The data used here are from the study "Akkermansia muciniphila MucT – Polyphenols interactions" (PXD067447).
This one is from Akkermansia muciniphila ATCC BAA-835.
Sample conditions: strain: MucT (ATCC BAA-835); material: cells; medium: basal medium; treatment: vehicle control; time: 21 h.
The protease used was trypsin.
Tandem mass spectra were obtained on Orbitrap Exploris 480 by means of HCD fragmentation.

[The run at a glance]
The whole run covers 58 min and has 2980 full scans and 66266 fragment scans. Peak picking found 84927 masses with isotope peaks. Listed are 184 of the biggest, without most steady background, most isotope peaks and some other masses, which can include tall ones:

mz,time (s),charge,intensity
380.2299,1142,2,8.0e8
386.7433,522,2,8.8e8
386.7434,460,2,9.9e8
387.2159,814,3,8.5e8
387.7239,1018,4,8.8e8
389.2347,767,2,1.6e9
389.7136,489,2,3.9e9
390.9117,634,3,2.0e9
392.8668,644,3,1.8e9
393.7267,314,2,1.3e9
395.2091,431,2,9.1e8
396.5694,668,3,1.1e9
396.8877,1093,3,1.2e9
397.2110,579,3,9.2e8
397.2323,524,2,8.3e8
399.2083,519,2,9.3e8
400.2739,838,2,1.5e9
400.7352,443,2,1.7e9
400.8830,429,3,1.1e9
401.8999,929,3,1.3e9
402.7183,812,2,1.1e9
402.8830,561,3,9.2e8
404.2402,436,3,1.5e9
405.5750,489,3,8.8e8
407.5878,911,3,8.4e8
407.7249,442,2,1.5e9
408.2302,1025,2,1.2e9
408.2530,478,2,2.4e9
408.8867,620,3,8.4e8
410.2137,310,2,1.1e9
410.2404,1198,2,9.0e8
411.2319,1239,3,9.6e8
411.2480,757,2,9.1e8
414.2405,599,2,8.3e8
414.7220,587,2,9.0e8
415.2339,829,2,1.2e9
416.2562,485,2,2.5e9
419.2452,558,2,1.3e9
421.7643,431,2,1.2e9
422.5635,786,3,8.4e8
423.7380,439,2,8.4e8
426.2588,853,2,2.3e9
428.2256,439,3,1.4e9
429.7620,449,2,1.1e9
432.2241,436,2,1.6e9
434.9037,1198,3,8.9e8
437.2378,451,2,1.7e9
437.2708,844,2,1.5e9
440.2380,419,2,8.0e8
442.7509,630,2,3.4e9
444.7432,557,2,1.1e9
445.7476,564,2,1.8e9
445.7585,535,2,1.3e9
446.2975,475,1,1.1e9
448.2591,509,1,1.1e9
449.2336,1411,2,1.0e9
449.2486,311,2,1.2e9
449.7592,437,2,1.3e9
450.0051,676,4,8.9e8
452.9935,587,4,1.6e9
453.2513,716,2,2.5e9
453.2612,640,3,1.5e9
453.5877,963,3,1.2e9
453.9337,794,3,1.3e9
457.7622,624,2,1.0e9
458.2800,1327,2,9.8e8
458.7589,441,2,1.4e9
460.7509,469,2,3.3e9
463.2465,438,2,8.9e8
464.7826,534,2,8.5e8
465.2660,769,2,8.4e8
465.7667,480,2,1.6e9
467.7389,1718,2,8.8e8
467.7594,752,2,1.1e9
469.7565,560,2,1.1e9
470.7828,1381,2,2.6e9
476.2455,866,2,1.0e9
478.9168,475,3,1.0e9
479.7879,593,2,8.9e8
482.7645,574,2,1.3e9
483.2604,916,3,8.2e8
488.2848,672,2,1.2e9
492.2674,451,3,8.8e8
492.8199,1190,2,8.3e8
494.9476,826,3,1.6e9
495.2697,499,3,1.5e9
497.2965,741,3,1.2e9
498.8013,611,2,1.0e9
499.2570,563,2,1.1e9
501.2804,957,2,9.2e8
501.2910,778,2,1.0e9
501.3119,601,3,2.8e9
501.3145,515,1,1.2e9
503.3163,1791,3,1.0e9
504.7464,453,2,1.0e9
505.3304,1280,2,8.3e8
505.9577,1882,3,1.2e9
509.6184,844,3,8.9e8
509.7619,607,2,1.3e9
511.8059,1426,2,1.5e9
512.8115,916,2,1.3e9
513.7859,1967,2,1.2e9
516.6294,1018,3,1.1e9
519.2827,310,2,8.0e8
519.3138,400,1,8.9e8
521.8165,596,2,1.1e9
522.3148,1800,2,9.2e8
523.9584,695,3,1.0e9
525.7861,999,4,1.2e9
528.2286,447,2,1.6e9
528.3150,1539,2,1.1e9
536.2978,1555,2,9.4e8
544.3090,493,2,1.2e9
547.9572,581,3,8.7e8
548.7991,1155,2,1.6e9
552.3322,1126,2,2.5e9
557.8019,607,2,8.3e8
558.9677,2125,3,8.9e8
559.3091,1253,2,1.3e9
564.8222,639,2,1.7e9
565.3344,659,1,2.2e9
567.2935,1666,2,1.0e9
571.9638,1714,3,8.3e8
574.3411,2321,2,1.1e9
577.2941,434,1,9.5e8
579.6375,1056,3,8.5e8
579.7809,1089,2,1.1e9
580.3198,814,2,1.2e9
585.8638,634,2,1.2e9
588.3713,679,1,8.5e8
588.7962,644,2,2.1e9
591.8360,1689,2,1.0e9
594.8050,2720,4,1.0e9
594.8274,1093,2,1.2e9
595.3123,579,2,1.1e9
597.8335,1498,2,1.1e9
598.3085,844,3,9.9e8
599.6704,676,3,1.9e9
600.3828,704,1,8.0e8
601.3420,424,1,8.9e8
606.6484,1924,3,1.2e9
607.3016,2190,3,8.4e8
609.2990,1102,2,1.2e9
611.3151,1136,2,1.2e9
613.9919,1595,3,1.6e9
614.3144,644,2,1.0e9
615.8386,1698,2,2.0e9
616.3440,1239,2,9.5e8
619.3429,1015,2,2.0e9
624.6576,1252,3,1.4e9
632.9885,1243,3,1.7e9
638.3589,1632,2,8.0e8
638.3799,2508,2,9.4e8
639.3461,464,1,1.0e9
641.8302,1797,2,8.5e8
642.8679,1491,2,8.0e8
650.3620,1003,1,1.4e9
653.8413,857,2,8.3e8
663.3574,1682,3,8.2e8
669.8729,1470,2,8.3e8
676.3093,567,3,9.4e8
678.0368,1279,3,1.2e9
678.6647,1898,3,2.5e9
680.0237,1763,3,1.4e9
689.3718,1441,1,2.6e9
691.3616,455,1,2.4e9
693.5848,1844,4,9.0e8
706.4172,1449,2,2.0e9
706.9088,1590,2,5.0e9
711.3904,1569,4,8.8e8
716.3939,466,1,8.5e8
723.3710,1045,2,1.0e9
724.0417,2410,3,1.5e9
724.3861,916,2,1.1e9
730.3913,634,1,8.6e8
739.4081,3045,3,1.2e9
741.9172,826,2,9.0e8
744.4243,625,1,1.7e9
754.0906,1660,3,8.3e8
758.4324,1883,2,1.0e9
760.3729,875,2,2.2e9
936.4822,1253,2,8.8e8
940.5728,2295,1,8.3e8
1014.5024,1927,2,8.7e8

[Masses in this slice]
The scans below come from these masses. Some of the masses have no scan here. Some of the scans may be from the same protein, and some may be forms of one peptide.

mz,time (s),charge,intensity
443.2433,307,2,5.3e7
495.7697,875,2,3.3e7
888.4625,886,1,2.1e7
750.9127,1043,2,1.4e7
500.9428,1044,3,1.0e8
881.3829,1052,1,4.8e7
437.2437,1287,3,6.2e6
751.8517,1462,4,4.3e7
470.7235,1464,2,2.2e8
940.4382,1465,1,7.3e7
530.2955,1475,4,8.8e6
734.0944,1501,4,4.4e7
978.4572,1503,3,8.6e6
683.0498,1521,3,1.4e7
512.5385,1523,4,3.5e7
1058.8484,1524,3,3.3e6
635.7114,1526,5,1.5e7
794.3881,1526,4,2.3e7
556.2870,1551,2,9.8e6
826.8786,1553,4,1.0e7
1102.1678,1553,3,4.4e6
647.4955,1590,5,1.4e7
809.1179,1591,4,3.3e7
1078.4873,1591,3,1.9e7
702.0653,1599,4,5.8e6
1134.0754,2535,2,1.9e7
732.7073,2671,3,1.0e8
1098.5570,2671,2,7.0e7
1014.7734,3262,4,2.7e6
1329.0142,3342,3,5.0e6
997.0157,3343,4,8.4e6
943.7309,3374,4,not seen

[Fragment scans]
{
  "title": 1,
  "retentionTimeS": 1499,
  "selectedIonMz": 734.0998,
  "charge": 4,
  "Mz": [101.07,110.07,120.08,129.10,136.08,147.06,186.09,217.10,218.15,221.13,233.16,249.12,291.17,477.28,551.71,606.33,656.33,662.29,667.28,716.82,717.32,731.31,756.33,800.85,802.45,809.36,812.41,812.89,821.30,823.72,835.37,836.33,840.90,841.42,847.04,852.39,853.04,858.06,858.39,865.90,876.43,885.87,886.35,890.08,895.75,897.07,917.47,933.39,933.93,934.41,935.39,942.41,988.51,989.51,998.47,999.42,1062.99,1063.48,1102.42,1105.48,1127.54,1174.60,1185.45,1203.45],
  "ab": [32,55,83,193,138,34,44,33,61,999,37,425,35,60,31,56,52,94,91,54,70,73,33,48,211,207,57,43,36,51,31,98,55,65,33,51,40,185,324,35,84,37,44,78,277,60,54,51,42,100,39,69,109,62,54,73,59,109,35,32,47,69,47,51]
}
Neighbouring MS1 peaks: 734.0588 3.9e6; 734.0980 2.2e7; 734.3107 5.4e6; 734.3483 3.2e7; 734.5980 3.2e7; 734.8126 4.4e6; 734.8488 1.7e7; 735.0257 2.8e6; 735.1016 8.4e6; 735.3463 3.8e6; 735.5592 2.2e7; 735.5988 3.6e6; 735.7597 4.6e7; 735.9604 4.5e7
Annotated peaks: y2 at 218.15 | y4 at 477.28 | y5 at 606.33 | y7 at 802.45 | y8 at 917.47 | y9 at 988.51 | y10 at 1174.60 | y11++ at 656.33 | y14++ at 812.41 | y16++ at 876.43 | y17++ at 933.93 | y18++ at 998.47 | y19++ at 1062.99 | y22+++ at 823.72 | y23+++ at 858.06 | y24+++ at 895.75 | b2 at 249.12 | y1-H2O at 129.10 | a2 at 221.13 | internal-IC at 217.10 | imm H at 110.07 | imm F at 120.08 | y23+++ isotope at 858.39 | y19++ isotope at 1063.48
Proposed sequence: TFICSEKEEDAGPTNHWADPVEMKAK
Posterior probability: 0.90
Alternatives: none found

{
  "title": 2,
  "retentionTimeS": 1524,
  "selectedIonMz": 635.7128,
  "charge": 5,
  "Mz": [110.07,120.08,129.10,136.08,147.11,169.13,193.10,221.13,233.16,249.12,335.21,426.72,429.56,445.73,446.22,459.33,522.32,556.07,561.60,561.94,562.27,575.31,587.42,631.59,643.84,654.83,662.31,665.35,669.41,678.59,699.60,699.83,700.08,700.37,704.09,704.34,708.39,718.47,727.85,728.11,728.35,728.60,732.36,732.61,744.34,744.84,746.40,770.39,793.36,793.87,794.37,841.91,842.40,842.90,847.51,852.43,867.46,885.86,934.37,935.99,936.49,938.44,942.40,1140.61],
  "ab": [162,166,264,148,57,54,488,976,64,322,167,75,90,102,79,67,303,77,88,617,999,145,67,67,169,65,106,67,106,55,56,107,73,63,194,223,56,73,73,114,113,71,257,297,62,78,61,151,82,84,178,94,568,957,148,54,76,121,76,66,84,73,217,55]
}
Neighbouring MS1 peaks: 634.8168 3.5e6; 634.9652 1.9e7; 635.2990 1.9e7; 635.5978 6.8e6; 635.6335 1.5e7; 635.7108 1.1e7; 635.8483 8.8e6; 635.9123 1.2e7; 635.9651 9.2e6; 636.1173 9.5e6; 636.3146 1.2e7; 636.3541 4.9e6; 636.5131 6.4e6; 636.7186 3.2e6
Annotated peaks: y1 at 147.11 | y4 at 459.33 | y5 at 587.42 | y6 at 718.47 | y7 at 847.51 | y9++ at 522.32 | y12++ at 708.39 | b2 at 249.12 | b8 at 938.44 | y1-H2O at 129.10 | a2 at 221.13 | imm H at 110.07 | imm F at 120.08
Proposed sequence: TFICSEKEEDAGPTNHWADPVEMKAKLK
Posterior probability: 0.90
Alternatives: none found

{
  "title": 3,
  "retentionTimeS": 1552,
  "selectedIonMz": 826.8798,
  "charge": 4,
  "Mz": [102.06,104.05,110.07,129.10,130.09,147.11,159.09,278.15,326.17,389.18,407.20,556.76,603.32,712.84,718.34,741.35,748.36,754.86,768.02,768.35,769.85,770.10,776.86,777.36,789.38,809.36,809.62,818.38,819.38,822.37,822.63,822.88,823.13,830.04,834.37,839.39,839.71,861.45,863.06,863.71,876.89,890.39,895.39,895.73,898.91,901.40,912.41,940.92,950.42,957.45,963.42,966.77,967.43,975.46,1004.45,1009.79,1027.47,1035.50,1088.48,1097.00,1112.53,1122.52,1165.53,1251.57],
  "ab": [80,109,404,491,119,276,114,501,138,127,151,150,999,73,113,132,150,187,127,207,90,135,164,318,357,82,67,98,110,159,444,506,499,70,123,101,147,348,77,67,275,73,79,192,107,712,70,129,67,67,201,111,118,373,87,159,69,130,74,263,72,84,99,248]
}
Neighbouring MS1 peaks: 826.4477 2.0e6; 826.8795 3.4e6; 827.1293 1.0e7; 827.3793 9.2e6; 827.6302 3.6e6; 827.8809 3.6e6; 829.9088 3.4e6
Annotated peaks: y1 at 147.11 | y2 at 278.15 | y3 at 407.20 | y5 at 603.32 | y6 at 718.34 | y7 at 789.38 | y8 at 975.46 | y9 at 1112.53 | y9++ at 556.76 | y12++ at 712.84 | y13++ at 741.35 | y14++ at 776.86 | y15++ at 834.37 | y16++ at 898.91 | y17++ at 963.42 | y18++ at 1027.47 | y26++++ at 769.85 | b6 at 748.36 | b7 at 861.45 | b8 at 1035.50 | b9 at 1122.52 | b10 at 1251.57 | b12++ at 754.86 | b13++ at 819.38 | b14++ at 876.89 | b15++ at 912.41 | b16++ at 940.92 | b19++ at 1097.00 | b20++ at 1165.53 | b20+++ at 777.36 | b21+++ at 839.39 | b22+++ at 863.06 | b23+++ at 901.40 | b25+++ at 966.77 | b26+++ at 1009.79 | y1-H2O at 129.10 | y1-NH3 at 130.09 | y3-H2O at 389.18 | y8-H2O at 957.45 | y14-NH3++ at 768.35 | y16-NH3++ at 890.39 | b19-NH3++ at 1088.48 | parent-H2O++++ at 822.37 | parent-NH3++++ at 822.63 | internal-PVE at 326.17 | imm E at 102.06 | imm M at 104.05 | imm H at 110.07 | imm W at 159.09 | y26++++ isotope at 770.10 | parent-NH3++++ isotope at 822.88 | parent-NH3++++ 2nd isotope at 823.13
Proposed sequence: VEDRTFIC[+71.0371]SEKEEDAGPTNHWADPVEMK
Posterior probability: 0.90
Alternatives: none found

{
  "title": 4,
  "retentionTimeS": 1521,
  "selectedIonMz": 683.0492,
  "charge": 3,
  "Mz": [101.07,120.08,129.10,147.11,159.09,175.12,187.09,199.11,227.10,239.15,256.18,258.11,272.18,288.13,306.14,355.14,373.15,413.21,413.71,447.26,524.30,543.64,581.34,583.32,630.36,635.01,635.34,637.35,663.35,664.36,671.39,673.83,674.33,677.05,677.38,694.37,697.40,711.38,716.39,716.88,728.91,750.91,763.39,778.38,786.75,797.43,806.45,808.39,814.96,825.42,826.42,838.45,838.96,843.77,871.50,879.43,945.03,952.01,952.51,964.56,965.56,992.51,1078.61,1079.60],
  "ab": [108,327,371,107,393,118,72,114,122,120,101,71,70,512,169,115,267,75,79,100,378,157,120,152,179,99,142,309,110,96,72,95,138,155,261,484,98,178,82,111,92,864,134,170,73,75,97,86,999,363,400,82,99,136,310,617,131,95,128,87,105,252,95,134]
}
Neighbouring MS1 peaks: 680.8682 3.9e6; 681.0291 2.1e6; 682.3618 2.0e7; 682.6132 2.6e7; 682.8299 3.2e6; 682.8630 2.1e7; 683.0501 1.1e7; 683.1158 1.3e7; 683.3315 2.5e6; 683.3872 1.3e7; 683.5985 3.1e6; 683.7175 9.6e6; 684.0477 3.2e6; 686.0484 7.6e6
Annotated peaks: y1 at 175.12 | y7 at 763.39 | y9++ at 524.30 | y11++ at 637.35 | y12++ at 694.37 | y13++ at 750.91 | y14++ at 814.96 | y15+++ at 581.34 | y16++ at 945.03 | y16+++ at 630.36 | b3 at 306.14 | b8 at 871.50 | y14-NH3++ at 806.45 | b3-H2O at 288.13 | parent-H2O+++ at 677.05 | parent-NH3+++ at 677.38 | internal-PE-CO at 199.11 | internal-PE at 227.10 | imm F at 120.08
Proposed sequence: GTFIKLNPEKRPGCFLAR
Posterior probability: 0.99
Alternatives: none found

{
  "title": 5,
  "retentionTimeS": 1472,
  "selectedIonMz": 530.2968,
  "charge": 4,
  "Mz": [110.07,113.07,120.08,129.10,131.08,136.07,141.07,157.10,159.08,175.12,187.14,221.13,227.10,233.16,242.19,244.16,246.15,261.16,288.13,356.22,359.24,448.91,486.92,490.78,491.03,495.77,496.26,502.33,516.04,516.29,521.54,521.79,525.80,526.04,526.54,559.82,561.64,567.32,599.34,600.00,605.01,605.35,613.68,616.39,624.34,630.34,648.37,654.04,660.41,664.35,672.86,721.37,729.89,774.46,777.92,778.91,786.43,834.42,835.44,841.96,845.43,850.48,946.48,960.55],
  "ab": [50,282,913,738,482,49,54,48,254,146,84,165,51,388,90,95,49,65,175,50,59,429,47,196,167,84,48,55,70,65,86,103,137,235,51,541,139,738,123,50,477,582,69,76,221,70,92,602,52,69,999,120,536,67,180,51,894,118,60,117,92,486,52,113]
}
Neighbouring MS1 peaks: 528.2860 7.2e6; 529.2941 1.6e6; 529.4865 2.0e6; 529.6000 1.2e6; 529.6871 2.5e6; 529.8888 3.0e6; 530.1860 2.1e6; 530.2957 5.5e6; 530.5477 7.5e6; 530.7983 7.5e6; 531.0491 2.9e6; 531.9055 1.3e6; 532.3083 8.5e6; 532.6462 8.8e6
Compared with scan 4, the neutral mass is about 71.03 Da heavier. Recurring here: that scan's y1. Moved by the same mass, divided by the ion's charge: scan 4's y7 to 834.42, y9++ to 559.82, y11++ to 672.86, y12++ to 729.89, y13++ to 786.43.
Annotated peaks: y1 at 175.12 | y2 at 246.15 | y3 at 359.24 | y7 at 834.42 | y8++ at 495.77 | y9++ at 559.82 | y10++ at 624.34 | y11++ at 672.86 | y11+++ at 448.91 | y12++ at 729.89 | y12+++ at 486.92 | y13++ at 786.43 | y14++ at 850.48 | y14+++ at 567.32 | y15+++ at 605.01 | y16+++ at 654.04 | y16++++ at 490.78 | y17++++ at 516.04 | b2 at 159.08 | b6 at 660.41 | b7 at 774.46 | y11-NH3++ at 664.35 | y12-NH3++ at 721.37 | y13-NH3++ at 777.92 | y14-NH3++ at 841.96 | b2-H2O at 141.07 | b3-H2O at 288.13 | a2 at 131.08 | parent-H2O++++ at 525.80 | parent-NH3++++ at 526.04 | internal-PE at 227.10 | internal-FI-CO at 233.16 | internal-IK at 242.19 | internal-FI at 261.16 | imm F at 120.08 | y16++++ isotope at 491.03 | y17++++ isotope at 516.29 | y15+++ isotope at 605.35
Proposed sequence: GTFIKLNPEKRPGC[+71.0371]FLAR
Posterior probability: 0.70
Alternatives: none of these - 0.30

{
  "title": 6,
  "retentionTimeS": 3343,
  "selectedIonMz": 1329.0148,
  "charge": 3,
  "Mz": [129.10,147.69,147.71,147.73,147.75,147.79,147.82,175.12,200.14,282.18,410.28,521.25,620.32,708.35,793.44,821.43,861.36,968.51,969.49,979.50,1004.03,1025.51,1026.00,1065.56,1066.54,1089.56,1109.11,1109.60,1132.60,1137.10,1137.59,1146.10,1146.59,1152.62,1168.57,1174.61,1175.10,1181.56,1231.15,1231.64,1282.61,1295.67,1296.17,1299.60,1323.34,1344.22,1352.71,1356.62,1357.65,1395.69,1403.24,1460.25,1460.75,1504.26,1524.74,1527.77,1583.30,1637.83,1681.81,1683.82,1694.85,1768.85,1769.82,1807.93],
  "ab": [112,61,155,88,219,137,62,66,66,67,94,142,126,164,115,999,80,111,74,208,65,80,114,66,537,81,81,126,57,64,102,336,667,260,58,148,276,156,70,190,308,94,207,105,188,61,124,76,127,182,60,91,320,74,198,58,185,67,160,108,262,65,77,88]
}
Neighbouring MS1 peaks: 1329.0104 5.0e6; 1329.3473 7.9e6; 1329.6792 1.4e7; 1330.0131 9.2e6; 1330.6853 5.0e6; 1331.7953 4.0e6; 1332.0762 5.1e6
Annotated peaks: y1 at 175.12 | y4 at 521.25 | y5 at 620.32 | y8 at 979.50 | y9 at 1066.54 | y10 at 1181.56 | y11 at 1282.61 | y12 at 1395.69 | y13 at 1524.74 | y14 at 1637.83 | y15 at 1694.85 | y16 at 1807.93 | y17++ at 968.51 | y18++ at 1004.03 | y20++ at 1109.11 | y21++ at 1152.62 | y27++ at 1460.75 | b6 at 708.35 | b7 at 821.43 | b9 at 1065.56 | b10 at 1168.57 | b11 at 1299.60 | b12 at 1356.62 | b15 at 1681.81 | b16 at 1768.85 | b19++ at 1025.51 | b20++ at 1089.56 | b21++ at 1146.10 | b22++ at 1174.61 | b23++ at 1231.15 | b24++ at 1295.67 | b27++ at 1460.25 | b21-H2O++ at 1137.10 | b21-NH3++ at 1137.59 | a7 at 793.44 | parent-NH3+++ at 1323.34 | internal-AK at 200.14 | internal-PLA at 282.18 | internal-PLAK at 410.28 | b19++ isotope at 1026.00 | y20++ isotope at 1109.60 | b21++ isotope at 1146.59 | b22++ isotope at 1175.10 | b23++ isotope at 1231.64 | b24++ isotope at 1296.17
Proposed sequence: GRTMYVIPFCMGPLDSPLAKIGIEITDSPYVVTNMR
Posterior probability: 0.99
Alternatives: none found

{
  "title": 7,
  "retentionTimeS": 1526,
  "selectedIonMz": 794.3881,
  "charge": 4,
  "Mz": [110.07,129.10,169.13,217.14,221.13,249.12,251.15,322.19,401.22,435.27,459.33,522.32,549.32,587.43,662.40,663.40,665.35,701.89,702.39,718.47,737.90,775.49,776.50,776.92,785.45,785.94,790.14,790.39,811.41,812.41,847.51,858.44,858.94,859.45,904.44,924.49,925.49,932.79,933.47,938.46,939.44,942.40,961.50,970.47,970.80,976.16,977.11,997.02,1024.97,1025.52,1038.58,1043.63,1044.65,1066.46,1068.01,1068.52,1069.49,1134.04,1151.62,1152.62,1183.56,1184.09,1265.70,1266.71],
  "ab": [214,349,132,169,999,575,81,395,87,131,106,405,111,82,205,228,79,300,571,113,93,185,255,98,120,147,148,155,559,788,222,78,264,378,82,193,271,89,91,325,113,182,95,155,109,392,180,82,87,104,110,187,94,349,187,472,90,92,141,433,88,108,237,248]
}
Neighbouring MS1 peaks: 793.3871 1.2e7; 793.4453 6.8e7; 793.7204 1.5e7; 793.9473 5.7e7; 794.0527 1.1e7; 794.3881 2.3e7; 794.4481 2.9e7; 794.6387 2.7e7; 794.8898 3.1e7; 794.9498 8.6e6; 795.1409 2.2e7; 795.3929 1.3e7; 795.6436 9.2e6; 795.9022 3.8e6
Same neutral mass as scan 2, at another charge and at about the same time. The peaks in common include that scan's b2, y4, y5, y6, y7 and y9++.
Annotated peaks: y4 at 459.33 | y5 at 587.43 | y6 at 718.47 | y7 at 847.51 | y9 at 1043.63 | y9++ at 522.32 | y13++ at 776.92 | y17++ at 961.50 | y18++ at 997.02 | y21++ at 1183.56 | y25+++ at 938.46 | y26+++ at 976.16 | b2 at 249.12 | b19++ at 1066.46 | y1-H2O at 129.10 | y16-NH3++ at 924.49 | a2 at 221.13 | parent-NH3++++ at 790.14 | imm H at 110.07 | parent-NH3++++ isotope at 790.39
Proposed sequence: TFICSEKEEDAGPTNHWADPVEMKAKLK
Posterior probability: 0.90
Alternatives: none found
Looks chimeric with: IAHLNLLPQGQPER (2+), giving b3 at 322.19 | y3 at 401.22 | b4 at 435.27 | b5 at 549.32 | b6 at 662.40 | b7 at 775.49 | y7 at 811.41 | y10 at 1151.62

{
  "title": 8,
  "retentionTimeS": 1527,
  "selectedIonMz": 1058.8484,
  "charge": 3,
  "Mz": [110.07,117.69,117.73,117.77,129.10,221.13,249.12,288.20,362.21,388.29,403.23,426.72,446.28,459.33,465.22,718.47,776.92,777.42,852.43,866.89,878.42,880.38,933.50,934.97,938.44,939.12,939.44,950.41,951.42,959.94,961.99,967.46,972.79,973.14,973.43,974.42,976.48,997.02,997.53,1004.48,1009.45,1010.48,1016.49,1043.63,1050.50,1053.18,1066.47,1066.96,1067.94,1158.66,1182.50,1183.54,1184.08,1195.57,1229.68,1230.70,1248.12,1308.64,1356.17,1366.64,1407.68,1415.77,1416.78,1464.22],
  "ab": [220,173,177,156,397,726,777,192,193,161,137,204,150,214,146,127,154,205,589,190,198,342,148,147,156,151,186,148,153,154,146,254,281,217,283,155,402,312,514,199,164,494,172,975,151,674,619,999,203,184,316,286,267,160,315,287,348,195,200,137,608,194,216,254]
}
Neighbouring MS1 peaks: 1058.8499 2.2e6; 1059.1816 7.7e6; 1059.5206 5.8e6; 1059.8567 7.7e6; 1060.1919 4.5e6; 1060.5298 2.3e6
The same neutral mass as scan 7, in a different charge state and at about the same time. The peaks in common include scan 7's b2, b19++, y4, y6, y9, y13++ and y18++.
Annotated peaks: y3 at 388.29 | y4 at 459.33 | y6 at 718.47 | y9 at 1043.63 | y10 at 1158.66 | y11 at 1229.68 | y12 at 1415.77 | y13++ at 776.92 | y18++ at 997.02 | b2 at 249.12 | b3 at 362.21 | b4 at 465.22 | b8 at 938.44 | b10 at 1182.50 | b16++ at 880.38 | b17++ at 973.43 | b19++ at 1066.47 | y1-H2O at 129.10 | a2 at 221.13 | parent-NH3+++ at 1053.18 | imm H at 110.07 | y13++ isotope at 777.42 | b8 isotope at 939.44 | y18++ isotope at 997.53 | y12 isotope at 1416.78
Proposed sequence: TFICSEKEEDAGPTNHWADPVEMKAKLK
Posterior probability: 0.90
Alternatives: none found
Looks chimeric with: AKFVPKGGPDGGDGGDGGSVILEVDPHTNDLR (3+), giving y2 at 288.20 | y3 at 403.23 | b4 at 446.28 | y7 at 852.43 | y8 at 967.46 | y10 at 1195.57

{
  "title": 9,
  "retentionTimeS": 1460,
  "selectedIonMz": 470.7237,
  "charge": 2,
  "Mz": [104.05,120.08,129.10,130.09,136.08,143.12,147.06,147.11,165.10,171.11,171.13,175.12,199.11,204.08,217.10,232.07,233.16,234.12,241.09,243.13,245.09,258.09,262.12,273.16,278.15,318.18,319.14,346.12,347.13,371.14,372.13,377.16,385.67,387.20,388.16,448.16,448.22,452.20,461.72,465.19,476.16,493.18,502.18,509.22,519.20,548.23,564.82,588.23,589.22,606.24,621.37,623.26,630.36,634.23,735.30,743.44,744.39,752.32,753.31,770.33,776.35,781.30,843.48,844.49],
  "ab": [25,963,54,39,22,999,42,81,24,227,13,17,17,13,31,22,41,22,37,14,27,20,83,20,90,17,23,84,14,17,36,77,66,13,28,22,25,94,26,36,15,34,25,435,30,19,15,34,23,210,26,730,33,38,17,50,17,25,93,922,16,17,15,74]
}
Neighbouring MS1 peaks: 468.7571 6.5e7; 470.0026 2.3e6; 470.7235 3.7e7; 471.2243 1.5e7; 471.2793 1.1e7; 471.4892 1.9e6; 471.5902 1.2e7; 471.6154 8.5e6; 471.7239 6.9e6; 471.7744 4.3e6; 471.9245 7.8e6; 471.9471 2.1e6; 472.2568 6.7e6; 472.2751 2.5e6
Annotated peaks: y1 at 147.11 | y2 at 278.15 | y3 at 452.20 | y4 at 509.22 | y5 at 623.26 | y6 at 770.33 | y6++ at 385.67 | b2 at 171.11 | b3 at 318.18 | y1-H2O at 129.10 | y1-NH3 at 130.09 | y5-NH3 at 606.24 | y6-NH3 at 753.31 | y6-NH3++ at 377.16 | a2 at 143.12 | parent-H2O++ at 461.72 | internal-GC[+71.0371]-CO at 204.08 | internal-GC[+71.0371] at 232.07 | internal-FN-CO at 234.12 | internal-FN at 262.12 | internal-FNG at 319.14 | internal-NGC[+71.0371] at 346.12 | internal-FNGC[+71.0371] at 493.18 | imm M at 104.05 | imm F at 120.08
Proposed sequence: GLFNGC[+71.0371]MK
Posterior probability: 0.90
Alternatives: none found

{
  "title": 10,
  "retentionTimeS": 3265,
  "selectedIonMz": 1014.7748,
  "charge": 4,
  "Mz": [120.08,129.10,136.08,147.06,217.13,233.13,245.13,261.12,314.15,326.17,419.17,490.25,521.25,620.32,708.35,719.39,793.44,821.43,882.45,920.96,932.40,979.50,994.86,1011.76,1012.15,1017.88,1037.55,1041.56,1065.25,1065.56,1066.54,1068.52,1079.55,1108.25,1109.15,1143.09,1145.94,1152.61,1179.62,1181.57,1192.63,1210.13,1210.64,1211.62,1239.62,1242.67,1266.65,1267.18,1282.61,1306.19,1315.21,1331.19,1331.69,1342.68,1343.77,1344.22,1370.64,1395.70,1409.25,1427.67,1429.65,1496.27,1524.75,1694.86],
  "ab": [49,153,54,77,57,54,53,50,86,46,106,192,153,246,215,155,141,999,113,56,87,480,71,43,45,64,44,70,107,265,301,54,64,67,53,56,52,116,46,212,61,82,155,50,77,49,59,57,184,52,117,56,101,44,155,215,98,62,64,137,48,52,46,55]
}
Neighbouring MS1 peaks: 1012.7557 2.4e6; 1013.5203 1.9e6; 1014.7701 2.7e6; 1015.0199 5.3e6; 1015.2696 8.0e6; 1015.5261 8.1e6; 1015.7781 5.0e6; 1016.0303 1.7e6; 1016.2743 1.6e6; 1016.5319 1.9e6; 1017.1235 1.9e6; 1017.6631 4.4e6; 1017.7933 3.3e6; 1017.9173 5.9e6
Relative to scan 6, the neutral mass is about 71.05 Da heavier. Shared peaks include scan 6's y8, y9, y10, y11, y12, y13, y15 and y21++. Moved by the same mass, divided by the ion's charge: scan 6's b10 to 1239.62, b11 to 1370.64, b12 to 1427.67, b22++ to 1210.13, b24++ to 1331.19.
Annotated peaks: y4 at 521.25 | y5 at 620.32 | y6 at 719.39 | y7 at 882.45 | y8 at 979.50 | y8++ at 490.25 | y9 at 1066.54 | y10 at 1181.57 | y11 at 1282.61 | y12 at 1395.70 | y13 at 1524.75 | y15 at 1694.86 | y21++ at 1152.61 | y24++ at 1315.21 | y26++ at 1409.25 | y27++ at 1496.27 | b6 at 708.35 | b7 at 821.43 | b9 at 1065.56 | b10 at 1239.62 | b11 at 1370.64 | b12 at 1427.67 | b22++ at 1210.13 | b23++ at 1266.65 | b24++ at 1331.19 | y24-H2O++ at 1306.19 | a7 at 793.44 | a10 at 1211.62 | internal-PF-CO at 217.13 | internal-PY-CO at 233.13 | internal-PF at 245.13 | internal-PY at 261.12 | internal-PLD at 326.17 | internal-PFC[+71.0371] at 419.17 | imm F at 120.08 | imm Y at 136.08 | b22++ isotope at 1210.64 | b24++ isotope at 1331.69
Proposed sequence: GRTMYVIPFC[+71.0371]MGPLDSPLAKIGIEITDSPYVVTNMR
Posterior probability: 0.90
Alternatives: none found

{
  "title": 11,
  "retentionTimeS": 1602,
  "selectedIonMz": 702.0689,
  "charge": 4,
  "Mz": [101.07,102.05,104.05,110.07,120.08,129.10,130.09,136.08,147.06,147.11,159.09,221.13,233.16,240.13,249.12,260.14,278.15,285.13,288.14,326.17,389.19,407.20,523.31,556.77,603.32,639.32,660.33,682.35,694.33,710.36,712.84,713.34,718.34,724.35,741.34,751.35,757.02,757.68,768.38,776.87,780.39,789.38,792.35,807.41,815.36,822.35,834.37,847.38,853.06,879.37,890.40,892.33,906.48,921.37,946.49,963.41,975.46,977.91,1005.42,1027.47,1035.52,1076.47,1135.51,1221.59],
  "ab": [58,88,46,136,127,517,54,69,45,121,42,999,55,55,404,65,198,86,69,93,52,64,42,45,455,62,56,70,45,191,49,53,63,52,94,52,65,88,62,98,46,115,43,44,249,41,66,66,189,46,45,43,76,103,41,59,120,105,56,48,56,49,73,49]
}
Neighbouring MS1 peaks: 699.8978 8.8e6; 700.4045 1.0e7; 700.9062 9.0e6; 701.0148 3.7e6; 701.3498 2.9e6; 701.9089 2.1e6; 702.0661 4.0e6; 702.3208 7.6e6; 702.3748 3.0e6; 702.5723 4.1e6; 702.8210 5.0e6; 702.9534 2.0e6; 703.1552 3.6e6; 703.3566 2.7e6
Relative to scan 3, the neutral mass is about 499.24 Da lighter. Shared peaks include scan 3's y8, y9++, y12++, y13++, y14++, y15++, y17++ and y18++. Shifted by that mass, divided by the ion's charge: that scan's b6 to 249.12 (b2 here), b19++ to 847.38 (b15++ here).
Annotated peaks: y1 at 147.11 | y2 at 278.15 | y3 at 407.20 | y5 at 603.32 | y6 at 718.34 | y7 at 789.38 | y8 at 975.46 | y9++ at 556.77 | y12++ at 712.84 | y13++ at 741.34 | y14++ at 776.87 | y15++ at 834.37 | y17++ at 963.41 | y18++ at 1027.47 | y20++ at 1135.51 | y21+++ at 815.36 | y22+++ at 853.06 | b2 at 249.12 | b15++ at 847.38 | y1-H2O at 129.10 | y1-NH3 at 130.09 | y2-H2O at 260.14 | y3-H2O at 389.19 | y16-NH3++ at 890.40 | a2 at 221.13 | internal-IC[+71.0371] at 288.14 | internal-PVE at 326.17 | imm E at 102.05 | imm M at 104.05 | imm H at 110.07 | imm F at 120.08 | imm W at 159.09 | y12++ isotope at 713.34
Proposed sequence: TFIC[+71.0371]SEKEEDAGPTNHWADPVEMK
Posterior probability: 0.85
Alternatives: none of these - 0.15

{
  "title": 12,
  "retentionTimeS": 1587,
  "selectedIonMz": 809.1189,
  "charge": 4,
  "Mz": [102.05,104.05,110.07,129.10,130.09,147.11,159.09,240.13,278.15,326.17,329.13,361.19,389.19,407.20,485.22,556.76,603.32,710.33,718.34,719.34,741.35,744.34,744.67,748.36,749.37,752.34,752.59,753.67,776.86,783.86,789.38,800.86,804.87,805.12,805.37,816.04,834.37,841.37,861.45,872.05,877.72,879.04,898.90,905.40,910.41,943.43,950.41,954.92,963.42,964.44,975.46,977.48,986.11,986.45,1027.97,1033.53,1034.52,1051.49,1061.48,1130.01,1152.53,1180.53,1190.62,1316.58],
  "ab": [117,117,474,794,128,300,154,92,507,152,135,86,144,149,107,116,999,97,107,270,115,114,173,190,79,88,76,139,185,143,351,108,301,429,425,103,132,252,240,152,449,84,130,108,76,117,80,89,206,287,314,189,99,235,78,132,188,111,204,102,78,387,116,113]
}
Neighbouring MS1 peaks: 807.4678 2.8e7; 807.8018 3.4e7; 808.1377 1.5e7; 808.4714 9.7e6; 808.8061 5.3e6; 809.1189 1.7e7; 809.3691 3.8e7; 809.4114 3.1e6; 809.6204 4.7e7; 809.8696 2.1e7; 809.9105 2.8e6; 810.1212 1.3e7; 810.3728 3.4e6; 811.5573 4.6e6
Relative to scan 3, this peptide measures about 71.04 Da lighter. The peaks in common include scan 3's y7, y8, y9++, y13++, y14++, y15++, y16++ and y17++. Shifted by that mass, divided by the ion's charge: that scan's b9 to 1051.49, b10 to 1180.53, b12++ to 719.34, b13++ to 783.86, b14++ to 841.37.
Annotated peaks: y1 at 147.11 | y2 at 278.15 | y3 at 407.20 | y5 at 603.32 | y6 at 718.34 | y7 at 789.38 | y8 at 975.46 | y9++ at 556.76 | y13++ at 741.35 | y14++ at 776.86 | y15++ at 834.37 | y16++ at 898.90 | y17++ at 963.42 | b7 at 861.45 | b9 at 1051.49 | b10 at 1180.53 | b12++ at 719.34 | b13++ at 783.86 | b14++ at 841.37 | b16++ at 905.40 | b19++ at 1061.48 | b20++ at 1130.01 | b20+++ at 753.67 | b23+++ at 877.72 | b26+++ at 986.11 | y1-H2O at 129.10 | y1-NH3 at 130.09 | y3-H2O at 389.19 | b12-H2O++ at 710.33 | a10 at 1152.53 | parent-NH3++++ at 804.87 | internal-PVE at 326.17 | imm E at 102.05 | imm M at 104.05 | imm H at 110.07 | imm W at 159.09 | parent-NH3++++ isotope at 805.12 | parent-NH3++++ 2nd isotope at 805.37 | b26+++ isotope at 986.45
Proposed sequence: VEDRTFICSEKEEDAGPTNHWADPVEMK
Posterior probability: 0.99
Alternatives: none found

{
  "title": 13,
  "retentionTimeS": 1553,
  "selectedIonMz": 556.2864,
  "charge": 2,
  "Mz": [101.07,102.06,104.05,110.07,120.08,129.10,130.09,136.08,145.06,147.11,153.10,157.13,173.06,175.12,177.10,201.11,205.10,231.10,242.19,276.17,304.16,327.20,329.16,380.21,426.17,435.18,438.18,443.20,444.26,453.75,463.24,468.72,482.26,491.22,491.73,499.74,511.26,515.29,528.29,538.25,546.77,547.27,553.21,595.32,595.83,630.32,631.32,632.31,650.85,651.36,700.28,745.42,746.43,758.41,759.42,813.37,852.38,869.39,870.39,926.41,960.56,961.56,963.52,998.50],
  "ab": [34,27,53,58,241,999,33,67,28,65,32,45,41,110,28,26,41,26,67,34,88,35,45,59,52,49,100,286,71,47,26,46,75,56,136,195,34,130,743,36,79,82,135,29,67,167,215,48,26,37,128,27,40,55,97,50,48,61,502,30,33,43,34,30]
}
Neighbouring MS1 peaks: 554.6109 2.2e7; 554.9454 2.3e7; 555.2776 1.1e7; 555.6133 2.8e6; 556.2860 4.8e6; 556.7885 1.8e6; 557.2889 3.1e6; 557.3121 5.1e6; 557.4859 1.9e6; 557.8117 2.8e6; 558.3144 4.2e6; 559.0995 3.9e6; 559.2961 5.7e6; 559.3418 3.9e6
Annotated peaks: y1 at 147.11 | y4 at 438.18 | y5 at 553.21 | y6 at 700.28 | y7 at 813.37 | y8 at 870.39 | y9++ at 499.74 | b2 at 242.19 | y1-H2O at 129.10 | y1-NH3 at 130.09 | imm M at 104.05 | imm F at 120.08
Proposed sequence: LKGLFN[+0.9840]GCMK
Posterior probability: 0.99
Alternatives: none found

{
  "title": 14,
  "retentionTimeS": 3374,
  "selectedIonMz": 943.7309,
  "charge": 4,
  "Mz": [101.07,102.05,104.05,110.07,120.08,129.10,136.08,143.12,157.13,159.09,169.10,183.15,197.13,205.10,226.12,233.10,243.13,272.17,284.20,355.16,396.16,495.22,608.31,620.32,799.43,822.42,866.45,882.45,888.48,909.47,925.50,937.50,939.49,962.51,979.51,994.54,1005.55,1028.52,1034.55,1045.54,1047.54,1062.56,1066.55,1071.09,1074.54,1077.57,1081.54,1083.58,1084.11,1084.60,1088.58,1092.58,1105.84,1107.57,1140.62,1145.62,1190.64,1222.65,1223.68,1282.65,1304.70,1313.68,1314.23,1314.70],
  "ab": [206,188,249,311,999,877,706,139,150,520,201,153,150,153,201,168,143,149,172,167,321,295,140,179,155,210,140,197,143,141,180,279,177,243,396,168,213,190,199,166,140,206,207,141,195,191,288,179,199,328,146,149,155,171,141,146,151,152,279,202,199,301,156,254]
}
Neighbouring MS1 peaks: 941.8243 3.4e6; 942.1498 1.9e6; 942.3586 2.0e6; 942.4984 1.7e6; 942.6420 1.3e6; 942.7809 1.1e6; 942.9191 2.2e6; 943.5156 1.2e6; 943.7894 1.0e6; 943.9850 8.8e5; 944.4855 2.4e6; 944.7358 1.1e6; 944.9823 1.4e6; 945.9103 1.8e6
Against scan 6, the neutral mass is about 213.13 Da lighter. Shared peaks include that scan's y5, y8 and y9. Shifted by that mass: that scan's b6 to 495.22 (b4 here), b7 to 608.31 (b5 here).
Annotated peaks: y5 at 620.32 | y7 at 882.45 | y8 at 979.51 | y9 at 1066.55 | b2 at 233.10 | b3 at 396.16 | b4 at 495.22 | b5 at 608.31 | a2 at 205.10 | internal-IGI at 284.20 | imm E at 102.05 | imm M at 104.05 | imm F at 120.08 | imm Y at 136.08
Proposed sequence: TMYVIPFCMGPLDSPLAKIGIEITDSPYVVTNMR
Posterior probability: 0.60
Alternatives: none of these - 0.40

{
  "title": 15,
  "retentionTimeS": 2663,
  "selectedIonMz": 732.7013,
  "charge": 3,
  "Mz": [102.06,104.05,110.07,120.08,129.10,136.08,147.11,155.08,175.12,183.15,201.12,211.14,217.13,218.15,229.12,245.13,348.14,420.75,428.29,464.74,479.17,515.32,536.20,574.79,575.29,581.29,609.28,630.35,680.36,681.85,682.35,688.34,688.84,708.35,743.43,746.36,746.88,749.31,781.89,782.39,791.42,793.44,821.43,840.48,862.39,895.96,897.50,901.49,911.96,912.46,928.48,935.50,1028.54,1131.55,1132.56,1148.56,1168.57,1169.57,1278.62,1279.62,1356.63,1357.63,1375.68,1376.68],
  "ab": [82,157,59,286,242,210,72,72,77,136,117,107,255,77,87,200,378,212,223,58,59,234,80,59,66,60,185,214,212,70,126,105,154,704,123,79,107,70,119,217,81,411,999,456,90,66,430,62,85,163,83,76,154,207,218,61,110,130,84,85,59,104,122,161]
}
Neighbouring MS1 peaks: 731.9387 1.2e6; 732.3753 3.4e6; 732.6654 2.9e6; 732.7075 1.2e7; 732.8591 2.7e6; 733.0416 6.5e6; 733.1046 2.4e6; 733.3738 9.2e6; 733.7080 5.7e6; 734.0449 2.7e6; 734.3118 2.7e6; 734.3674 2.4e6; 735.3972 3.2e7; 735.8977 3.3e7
Relative to scan 6, the neutral mass is about 1788.94 Da lighter. The peaks in common include that scan's b6, b7, b10 and b12.
Annotated peaks: y1 at 147.11 | y2 at 218.15 | y4 at 428.29 | y5 at 515.32 | y6 at 630.35 | y7 at 743.43 | y8 at 840.48 | y8++ at 420.75 | y9 at 897.50 | y10 at 1028.54 | y11 at 1131.55 | y12 at 1278.62 | y13 at 1375.68 | y13++ at 688.34 | b5 at 609.28 | b6 at 708.35 | b7 at 821.43 | b10 at 1168.57 | b12 at 1356.63 | y1-H2O at 129.10 | y2-NH3 at 201.12 | a5 at 581.29 | a6 at 680.36 | a7 at 793.44 | internal-GP at 155.08 | internal-IP-CO at 183.15 | internal-IP at 211.14 | internal-PF-CO at 217.13 | internal-LD at 229.12 | internal-PF at 245.13 | internal-PFC at 348.14 | internal-PFCMG at 536.20 | imm M at 104.05 | imm F at 120.08 | imm Y at 136.08 | y13++ isotope at 688.84 | y11 isotope at 1132.56 | b10 isotope at 1169.57 | y12 isotope at 1279.62 | y13 isotope at 1376.68
Proposed sequence: GRTMYVIPFCMGPLDSPLAK
Posterior probability: 0.90
Alternatives: none found

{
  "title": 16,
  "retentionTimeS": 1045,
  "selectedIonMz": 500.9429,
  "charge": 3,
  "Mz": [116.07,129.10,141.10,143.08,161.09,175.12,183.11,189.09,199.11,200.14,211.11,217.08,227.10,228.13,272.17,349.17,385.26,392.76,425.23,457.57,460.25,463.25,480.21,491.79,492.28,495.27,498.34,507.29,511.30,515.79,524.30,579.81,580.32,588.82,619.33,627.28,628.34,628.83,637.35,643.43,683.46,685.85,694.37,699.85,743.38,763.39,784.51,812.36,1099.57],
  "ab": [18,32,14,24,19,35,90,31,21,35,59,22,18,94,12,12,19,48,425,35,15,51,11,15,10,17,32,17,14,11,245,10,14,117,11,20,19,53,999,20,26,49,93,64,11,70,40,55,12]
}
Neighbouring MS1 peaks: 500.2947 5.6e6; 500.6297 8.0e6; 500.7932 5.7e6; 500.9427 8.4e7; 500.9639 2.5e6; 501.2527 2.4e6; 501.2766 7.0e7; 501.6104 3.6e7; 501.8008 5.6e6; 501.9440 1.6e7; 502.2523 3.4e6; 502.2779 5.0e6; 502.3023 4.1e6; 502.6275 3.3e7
Against scan 4, the neutral mass is about 546.32 Da lighter. Shared peaks include scan 4's y1, y7, y9++, y11++ and y12++.
Annotated peaks: y1 at 175.12 | y7 at 763.39 | y8++ at 460.25 | y9++ at 524.30 | y10++ at 588.82 | y11++ at 637.35 | y11+++ at 425.23 | y12++ at 694.37 | y12+++ at 463.25 | b2 at 228.13 | b11++ at 628.34 | y9-NH3++ at 515.79 | y10-H2O++ at 579.81 | y11-NH3++ at 628.83 | y12-NH3++ at 685.85 | b2-NH3 at 211.11 | b11-H2O++ at 619.33 | a2 at 200.14 | parent-NH3+++ at 495.27 | internal-PE-CO at 199.11 | internal-PE at 227.10 | internal-PEKR at 511.30 | y10-H2O++ isotope at 580.32
Proposed sequence: LNPEKRPGCFLAR
Posterior probability: 0.99
Alternatives: none found

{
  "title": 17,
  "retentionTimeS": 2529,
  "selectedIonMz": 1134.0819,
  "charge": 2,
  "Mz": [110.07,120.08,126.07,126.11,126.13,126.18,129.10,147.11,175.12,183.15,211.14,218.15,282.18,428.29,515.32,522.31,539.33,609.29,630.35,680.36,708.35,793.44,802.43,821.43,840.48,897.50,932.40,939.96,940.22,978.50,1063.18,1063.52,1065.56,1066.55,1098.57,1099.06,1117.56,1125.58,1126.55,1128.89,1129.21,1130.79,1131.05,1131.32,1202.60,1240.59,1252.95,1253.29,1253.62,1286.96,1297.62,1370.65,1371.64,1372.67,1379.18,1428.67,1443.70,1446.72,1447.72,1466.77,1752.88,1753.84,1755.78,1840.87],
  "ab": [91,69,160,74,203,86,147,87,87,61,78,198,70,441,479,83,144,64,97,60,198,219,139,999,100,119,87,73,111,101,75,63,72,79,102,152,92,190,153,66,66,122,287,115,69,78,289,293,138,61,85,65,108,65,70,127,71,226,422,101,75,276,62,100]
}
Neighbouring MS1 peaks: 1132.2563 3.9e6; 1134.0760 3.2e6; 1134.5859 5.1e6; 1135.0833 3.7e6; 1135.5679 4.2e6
Relative to scan 15, the neutral mass is about 71.07 Da heavier. The peaks in common include that scan's b7, y1, y2, y4, y5, y6, y8 and y9. Moved by the same mass: that scan's y11 to 1202.60.
Annotated peaks: y1 at 147.11 | y2 at 218.15 | y4 at 428.29 | y5 at 515.32 | y6 at 630.35 | y8 at 840.48 | y9 at 897.50 | y11 at 1202.60 | y13 at 1446.72 | b5 at 609.29 | b6 at 708.35 | b7 at 821.43 | b9 at 1065.56 | b11 at 1370.65 | y1-H2O at 129.10 | a6 at 680.36 | a7 at 793.44 | internal-PLA at 282.18 | imm F at 120.08 | b11 isotope at 1371.64
Proposed sequence: GRTMYVIPFC[+71.0371]MGPLDSPLAK
Posterior probability: 0.70
Alternatives: none of these - 0.30

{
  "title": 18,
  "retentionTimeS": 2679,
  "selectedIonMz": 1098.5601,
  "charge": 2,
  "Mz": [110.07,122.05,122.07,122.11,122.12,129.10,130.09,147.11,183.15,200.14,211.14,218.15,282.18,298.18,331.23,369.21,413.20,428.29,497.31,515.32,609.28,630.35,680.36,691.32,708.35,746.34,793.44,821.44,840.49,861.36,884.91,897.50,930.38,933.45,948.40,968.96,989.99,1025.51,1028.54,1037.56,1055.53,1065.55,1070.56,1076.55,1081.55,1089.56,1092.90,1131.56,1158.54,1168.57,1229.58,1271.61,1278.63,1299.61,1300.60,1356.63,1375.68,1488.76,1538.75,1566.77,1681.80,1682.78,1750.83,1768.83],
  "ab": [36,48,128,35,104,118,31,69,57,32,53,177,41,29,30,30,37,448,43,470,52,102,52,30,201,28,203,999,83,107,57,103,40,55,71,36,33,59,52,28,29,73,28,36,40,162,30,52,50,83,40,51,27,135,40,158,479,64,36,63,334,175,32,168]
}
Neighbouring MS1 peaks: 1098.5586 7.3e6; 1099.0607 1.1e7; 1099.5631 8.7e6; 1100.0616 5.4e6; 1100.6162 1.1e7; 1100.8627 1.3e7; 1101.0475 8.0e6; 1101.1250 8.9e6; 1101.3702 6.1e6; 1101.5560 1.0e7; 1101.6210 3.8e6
Same neutral mass as scan 15, at another charge and at about the same time. Recurring here: that scan's y5, y6, y8, y9, y10, y11, y12 and y13.
Annotated peaks: y1 at 147.11 | y2 at 218.15 | y3 at 331.23 | y4 at 428.29 | y5 at 515.32 | y6 at 630.35 | y8 at 840.49 | y9 at 897.50 | y10 at 1028.54 | y11 at 1131.56 | y12 at 1278.63 | y13 at 1375.68 | y14 at 1488.76 | b5 at 609.28 | b6 at 708.35 | b7 at 821.44 | b9 at 1065.55 | b10 at 1168.57 | b11 at 1299.61 | b12 at 1356.63 | b14 at 1566.77 | b15 at 1681.80 | b16 at 1768.83 | b16++ at 884.91 | b17++ at 933.45 | b18++ at 989.99 | b19++ at 1025.51 | y1-H2O at 129.10 | y1-NH3 at 130.09 | y2-H2O at 200.14 | y5-H2O at 497.31 | b6-NH3 at 691.32 | b16-H2O at 1750.83 | a6 at 680.36 | a7 at 793.44 | a9 at 1037.56 | a11 at 1271.61 | parent-H2O++ at 1089.56 | internal-IP-CO at 183.15 | internal-IP at 211.14 | internal-PLA at 282.18 | internal-SPL at 298.18 | internal-SPLA at 369.21 | internal-PLDS at 413.20
Proposed sequence: GRTMYVIPFCMGPLDSPLAK
Posterior probability: 0.99
Alternatives: none found

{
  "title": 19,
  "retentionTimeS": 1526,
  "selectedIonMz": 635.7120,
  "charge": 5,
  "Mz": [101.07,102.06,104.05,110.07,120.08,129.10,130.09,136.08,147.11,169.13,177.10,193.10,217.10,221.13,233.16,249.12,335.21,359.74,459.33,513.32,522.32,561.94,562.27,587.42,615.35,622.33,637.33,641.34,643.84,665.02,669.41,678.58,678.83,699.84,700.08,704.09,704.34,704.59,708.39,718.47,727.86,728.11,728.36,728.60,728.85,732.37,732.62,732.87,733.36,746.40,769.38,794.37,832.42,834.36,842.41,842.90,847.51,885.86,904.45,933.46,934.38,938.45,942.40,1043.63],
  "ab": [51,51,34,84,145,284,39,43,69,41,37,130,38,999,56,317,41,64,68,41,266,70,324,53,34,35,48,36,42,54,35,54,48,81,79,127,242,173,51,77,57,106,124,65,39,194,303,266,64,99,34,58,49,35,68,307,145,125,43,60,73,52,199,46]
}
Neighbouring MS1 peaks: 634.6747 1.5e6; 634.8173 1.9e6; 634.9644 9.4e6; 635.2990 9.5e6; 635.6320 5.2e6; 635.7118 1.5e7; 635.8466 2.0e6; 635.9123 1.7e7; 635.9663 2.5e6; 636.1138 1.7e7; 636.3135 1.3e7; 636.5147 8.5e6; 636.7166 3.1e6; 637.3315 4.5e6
Same neutral mass as scan 8, at another charge and at about the same time. The peaks in common include that scan's b2, y4, y6 and y9.
Annotated peaks: y1 at 147.11 | y4 at 459.33 | y5 at 587.42 | y6 at 718.47 | y6++ at 359.74 | y7 at 847.51 | y9 at 1043.63 | y9++ at 522.32 | y11++ at 615.35 | y12++ at 708.39 | y16+++ at 622.33 | y17+++ at 641.34 | y18+++ at 665.02 | y25+++ at 938.45 | b2 at 249.12 | y1-H2O at 129.10 | y1-NH3 at 130.09 | y9-H2O++ at 513.32 | a2 at 221.13 | imm E at 102.06 | imm M at 104.05 | imm H at 110.07 | imm F at 120.08
Proposed sequence: TFICSEKEEDAGPTNHWADPVEMKAKLK
Posterior probability: 0.90
Alternatives: none found

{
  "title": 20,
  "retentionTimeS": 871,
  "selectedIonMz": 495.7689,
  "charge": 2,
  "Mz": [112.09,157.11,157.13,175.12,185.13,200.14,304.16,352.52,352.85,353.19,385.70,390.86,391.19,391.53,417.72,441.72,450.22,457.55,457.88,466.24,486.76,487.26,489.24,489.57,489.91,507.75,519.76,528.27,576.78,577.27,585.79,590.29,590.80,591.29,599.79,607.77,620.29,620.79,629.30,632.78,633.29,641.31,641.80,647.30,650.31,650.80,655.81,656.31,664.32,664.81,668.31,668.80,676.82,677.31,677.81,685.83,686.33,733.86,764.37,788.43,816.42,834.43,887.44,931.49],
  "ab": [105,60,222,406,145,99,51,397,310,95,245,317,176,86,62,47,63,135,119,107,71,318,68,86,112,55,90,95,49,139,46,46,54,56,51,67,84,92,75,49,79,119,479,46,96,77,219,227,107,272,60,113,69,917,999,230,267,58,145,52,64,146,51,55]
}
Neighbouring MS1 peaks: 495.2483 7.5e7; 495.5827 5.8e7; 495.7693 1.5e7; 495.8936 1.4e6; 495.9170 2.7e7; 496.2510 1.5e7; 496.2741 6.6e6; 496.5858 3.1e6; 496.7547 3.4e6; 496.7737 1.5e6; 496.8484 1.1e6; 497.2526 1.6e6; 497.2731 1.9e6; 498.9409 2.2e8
Annotated peaks: none made
Proposed sequence: none found

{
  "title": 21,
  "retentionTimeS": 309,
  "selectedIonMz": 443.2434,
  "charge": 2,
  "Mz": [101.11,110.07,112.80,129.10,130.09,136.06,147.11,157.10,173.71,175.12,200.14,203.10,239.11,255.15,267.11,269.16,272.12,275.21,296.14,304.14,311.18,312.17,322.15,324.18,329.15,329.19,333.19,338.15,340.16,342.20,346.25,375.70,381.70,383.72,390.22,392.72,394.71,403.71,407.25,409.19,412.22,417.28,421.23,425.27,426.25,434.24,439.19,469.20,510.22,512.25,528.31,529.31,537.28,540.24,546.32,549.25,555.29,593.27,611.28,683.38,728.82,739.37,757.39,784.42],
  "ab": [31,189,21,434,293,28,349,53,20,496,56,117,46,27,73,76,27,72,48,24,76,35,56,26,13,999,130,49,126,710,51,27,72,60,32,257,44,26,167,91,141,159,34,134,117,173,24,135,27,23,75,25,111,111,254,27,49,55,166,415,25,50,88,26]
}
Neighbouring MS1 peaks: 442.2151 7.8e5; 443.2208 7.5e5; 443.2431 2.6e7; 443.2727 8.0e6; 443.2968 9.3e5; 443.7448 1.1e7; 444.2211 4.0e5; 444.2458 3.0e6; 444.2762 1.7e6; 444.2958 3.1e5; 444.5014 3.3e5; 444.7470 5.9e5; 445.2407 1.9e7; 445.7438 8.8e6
Annotated peaks: y1 at 147.11 | y2 at 275.21 | y3 at 346.25 | y4 at 417.28 | y5 at 546.32 | y6 at 683.38 | y6++ at 342.20 | y7 at 784.42 | y7++ at 392.72 | b2 at 203.10 | b3 at 340.16 | b4 at 469.20 | b5 at 540.24 | b6 at 611.28 | b7 at 739.37 | y1-H2O at 129.10 | y1-NH3 at 130.09 | y5-H2O at 528.31 | y6-H2O++ at 333.19 | y7-H2O++ at 383.72 | b3-H2O at 322.15 | b6-H2O at 593.27 | a3 at 312.17 | a5 at 512.25 | parent-H2O++ at 434.24 | internal-AK at 200.14 | internal-TH at 239.11 | internal-HE at 267.11 | internal-EAA at 272.12 | internal-HEA at 338.15 | internal-HEAA at 409.19 | internal-THEA at 439.19 | imm K at 101.11 | imm H at 110.07
Proposed sequence: TTHEAAKK
Posterior probability: 0.99
Alternatives: none found

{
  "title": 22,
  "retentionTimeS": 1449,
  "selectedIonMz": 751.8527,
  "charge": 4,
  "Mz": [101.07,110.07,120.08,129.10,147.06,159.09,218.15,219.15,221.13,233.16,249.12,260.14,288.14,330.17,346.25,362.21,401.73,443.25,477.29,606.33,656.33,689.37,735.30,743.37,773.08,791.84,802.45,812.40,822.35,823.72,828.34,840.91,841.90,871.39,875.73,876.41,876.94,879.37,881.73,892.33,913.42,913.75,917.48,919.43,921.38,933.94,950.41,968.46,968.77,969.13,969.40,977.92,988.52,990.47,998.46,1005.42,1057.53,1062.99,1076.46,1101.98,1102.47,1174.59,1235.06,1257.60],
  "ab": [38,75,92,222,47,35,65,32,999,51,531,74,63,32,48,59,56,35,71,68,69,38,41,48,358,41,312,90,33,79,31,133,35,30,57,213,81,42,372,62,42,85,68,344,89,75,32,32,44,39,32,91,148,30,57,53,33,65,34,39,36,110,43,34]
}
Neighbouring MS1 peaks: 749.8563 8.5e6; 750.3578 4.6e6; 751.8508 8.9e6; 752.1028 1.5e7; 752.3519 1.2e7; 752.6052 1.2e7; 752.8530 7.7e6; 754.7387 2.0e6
Compared with scan 1, this peptide measures about 71.01 Da heavier. Shared peaks include that scan's y9, y10, y11++, y14++, y17++, y18++, y19++ and y22+++. Moved by the same mass, divided by the ion's charge: scan 1's y23+++ to 881.73, y24+++ to 919.43.
Annotated peaks: y2 at 218.15 | y3 at 346.25 | y4 at 477.29 | y5 at 606.33 | y7 at 802.45 | y7++ at 401.73 | y8 at 917.48 | y9 at 988.52 | y10 at 1174.59 | y11++ at 656.33 | y14++ at 812.40 | y15++ at 840.91 | y17++ at 933.94 | y18++ at 998.46 | y19++ at 1062.99 | y22++ at 1235.06 | y22+++ at 823.72 | y23+++ at 881.73 | y24+++ at 919.43 | y25+++ at 968.46 | b2 at 249.12 | b3 at 362.21 | b19++ at 1101.98 | y1-H2O at 129.10 | a2 at 221.13 | internal-MK at 260.14 | internal-IC[+71.0371] at 288.14 | imm H at 110.07 | imm F at 120.08 | imm W at 159.09
Proposed sequence: TFIC[+71.0371]SEKEEDAGPTNHWADPVEMKAK
Posterior probability: 0.85
Alternatives: none of these - 0.15

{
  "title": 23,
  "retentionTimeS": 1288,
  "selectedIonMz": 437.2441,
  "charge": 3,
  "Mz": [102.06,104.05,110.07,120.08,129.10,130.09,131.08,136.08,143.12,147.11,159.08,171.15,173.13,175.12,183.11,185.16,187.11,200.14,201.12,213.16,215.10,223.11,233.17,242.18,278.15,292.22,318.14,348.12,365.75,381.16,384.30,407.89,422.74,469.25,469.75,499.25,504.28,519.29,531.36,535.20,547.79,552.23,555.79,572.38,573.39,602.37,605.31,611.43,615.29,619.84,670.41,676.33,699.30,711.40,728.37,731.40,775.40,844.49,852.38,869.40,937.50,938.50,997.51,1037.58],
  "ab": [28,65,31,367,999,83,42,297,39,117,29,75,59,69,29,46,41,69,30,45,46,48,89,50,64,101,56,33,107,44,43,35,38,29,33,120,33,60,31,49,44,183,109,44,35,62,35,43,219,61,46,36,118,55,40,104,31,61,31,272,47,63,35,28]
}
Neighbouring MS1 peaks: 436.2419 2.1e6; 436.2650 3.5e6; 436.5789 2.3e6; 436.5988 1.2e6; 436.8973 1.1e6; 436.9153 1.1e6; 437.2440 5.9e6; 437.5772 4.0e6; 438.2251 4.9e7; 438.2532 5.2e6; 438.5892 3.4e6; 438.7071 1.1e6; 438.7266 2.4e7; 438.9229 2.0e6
Annotated peaks: y1 at 147.11 | y2 at 278.15 | y3 at 381.16 | y5 at 552.23 | y6 at 699.30 | y8 at 869.40 | y9++ at 499.25 | y10++ at 555.79 | y11++ at 619.84 | b2 at 200.14 | b6 at 611.43 | y1-H2O at 129.10 | y1-NH3 at 130.09 | y5-NH3 at 535.20 | y8-NH3 at 852.38 | b2-NH3 at 183.11 | imm M at 104.05 | imm F at 120.08
Proposed sequence: AKLKGLFNGCMK
Posterior probability: 0.99
Alternatives: none found

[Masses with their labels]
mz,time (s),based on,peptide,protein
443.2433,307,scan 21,TTHEAAKK,pckG
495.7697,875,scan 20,no label,-
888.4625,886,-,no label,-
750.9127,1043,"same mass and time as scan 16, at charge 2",LNPEKRPGCFLAR,pckG
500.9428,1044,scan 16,LNPEKRPGCFLAR,pckG
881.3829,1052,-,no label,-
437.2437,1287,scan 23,AKLKGLFNGCMK,pckG
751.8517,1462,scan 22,TFIC[+71.0371]SEKEEDAGPTNHWADPVEMKAK,pckG
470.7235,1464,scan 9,GLFNGC[+71.0371]MK,pckG
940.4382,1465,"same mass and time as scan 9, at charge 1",GLFNGC[+71.0371]MK,pckG
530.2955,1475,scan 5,GTFIKLNPEKRPGC[+71.0371]FLAR (uncertain),"pckG, if the peptide is right"
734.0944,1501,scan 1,TFICSEKEEDAGPTNHWADPVEMKAK,pckG
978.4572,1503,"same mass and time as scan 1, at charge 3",TFICSEKEEDAGPTNHWADPVEMKAK,pckG
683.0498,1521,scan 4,GTFIKLNPEKRPGCFLAR,pckG
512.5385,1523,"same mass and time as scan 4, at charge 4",GTFIKLNPEKRPGCFLAR,pckG
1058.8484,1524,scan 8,TFICSEKEEDAGPTNHWADPVEMKAKLK,pckG
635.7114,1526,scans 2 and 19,TFICSEKEEDAGPTNHWADPVEMKAKLK,pckG
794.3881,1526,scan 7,TFICSEKEEDAGPTNHWADPVEMKAKLK,pckG
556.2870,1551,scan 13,LKGLFN[+0.9840]GCMK,pckG
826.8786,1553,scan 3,VEDRTFIC[+71.0371]SEKEEDAGPTNHWADPVEMK,pckG
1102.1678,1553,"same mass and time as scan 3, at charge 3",VEDRTFIC[+71.0371]SEKEEDAGPTNHWADPVEMK,pckG
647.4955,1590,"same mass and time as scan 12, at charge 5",VEDRTFICSEKEEDAGPTNHWADPVEMK,pckG
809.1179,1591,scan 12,VEDRTFICSEKEEDAGPTNHWADPVEMK,pckG
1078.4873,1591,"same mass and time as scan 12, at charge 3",VEDRTFICSEKEEDAGPTNHWADPVEMK,pckG
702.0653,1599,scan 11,TFIC[+71.0371]SEKEEDAGPTNHWADPVEMK,pckG
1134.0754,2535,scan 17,GRTMYVIPFC[+71.0371]MGPLDSPLAK (uncertain),"pckG, if the peptide is right"
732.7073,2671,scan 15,GRTMYVIPFCMGPLDSPLAK,pckG
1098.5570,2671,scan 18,GRTMYVIPFCMGPLDSPLAK,pckG
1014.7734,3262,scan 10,GRTMYVIPFC[+71.0371]MGPLDSPLAKIGIEITDSPYVVTNMR,pckG
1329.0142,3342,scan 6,GRTMYVIPFCMGPLDSPLAKIGIEITDSPYVVTNMR,pckG
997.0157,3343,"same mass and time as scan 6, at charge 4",GRTMYVIPFCMGPLDSPLAKIGIEITDSPYVVTNMR,pckG
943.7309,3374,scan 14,TMYVIPFCMGPLDSPLAKIGIEITDSPYVVTNMR (uncertain),"pckG, if the peptide is right"

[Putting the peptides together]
- Scans 1, 2, 3, 4, 6, 7, 8, 9, 10, 11, 12, 13, 15, 16, 18, 19, 21, 22 and 23: 12 peptides of Phosphoenolpyruvate carboxykinase [GTP] (pckG, B2URF0). These scans cover residues 3-10, 45-62 and 71-146 of its 608 residues. Scans 5, 14 and 17 may belong here too.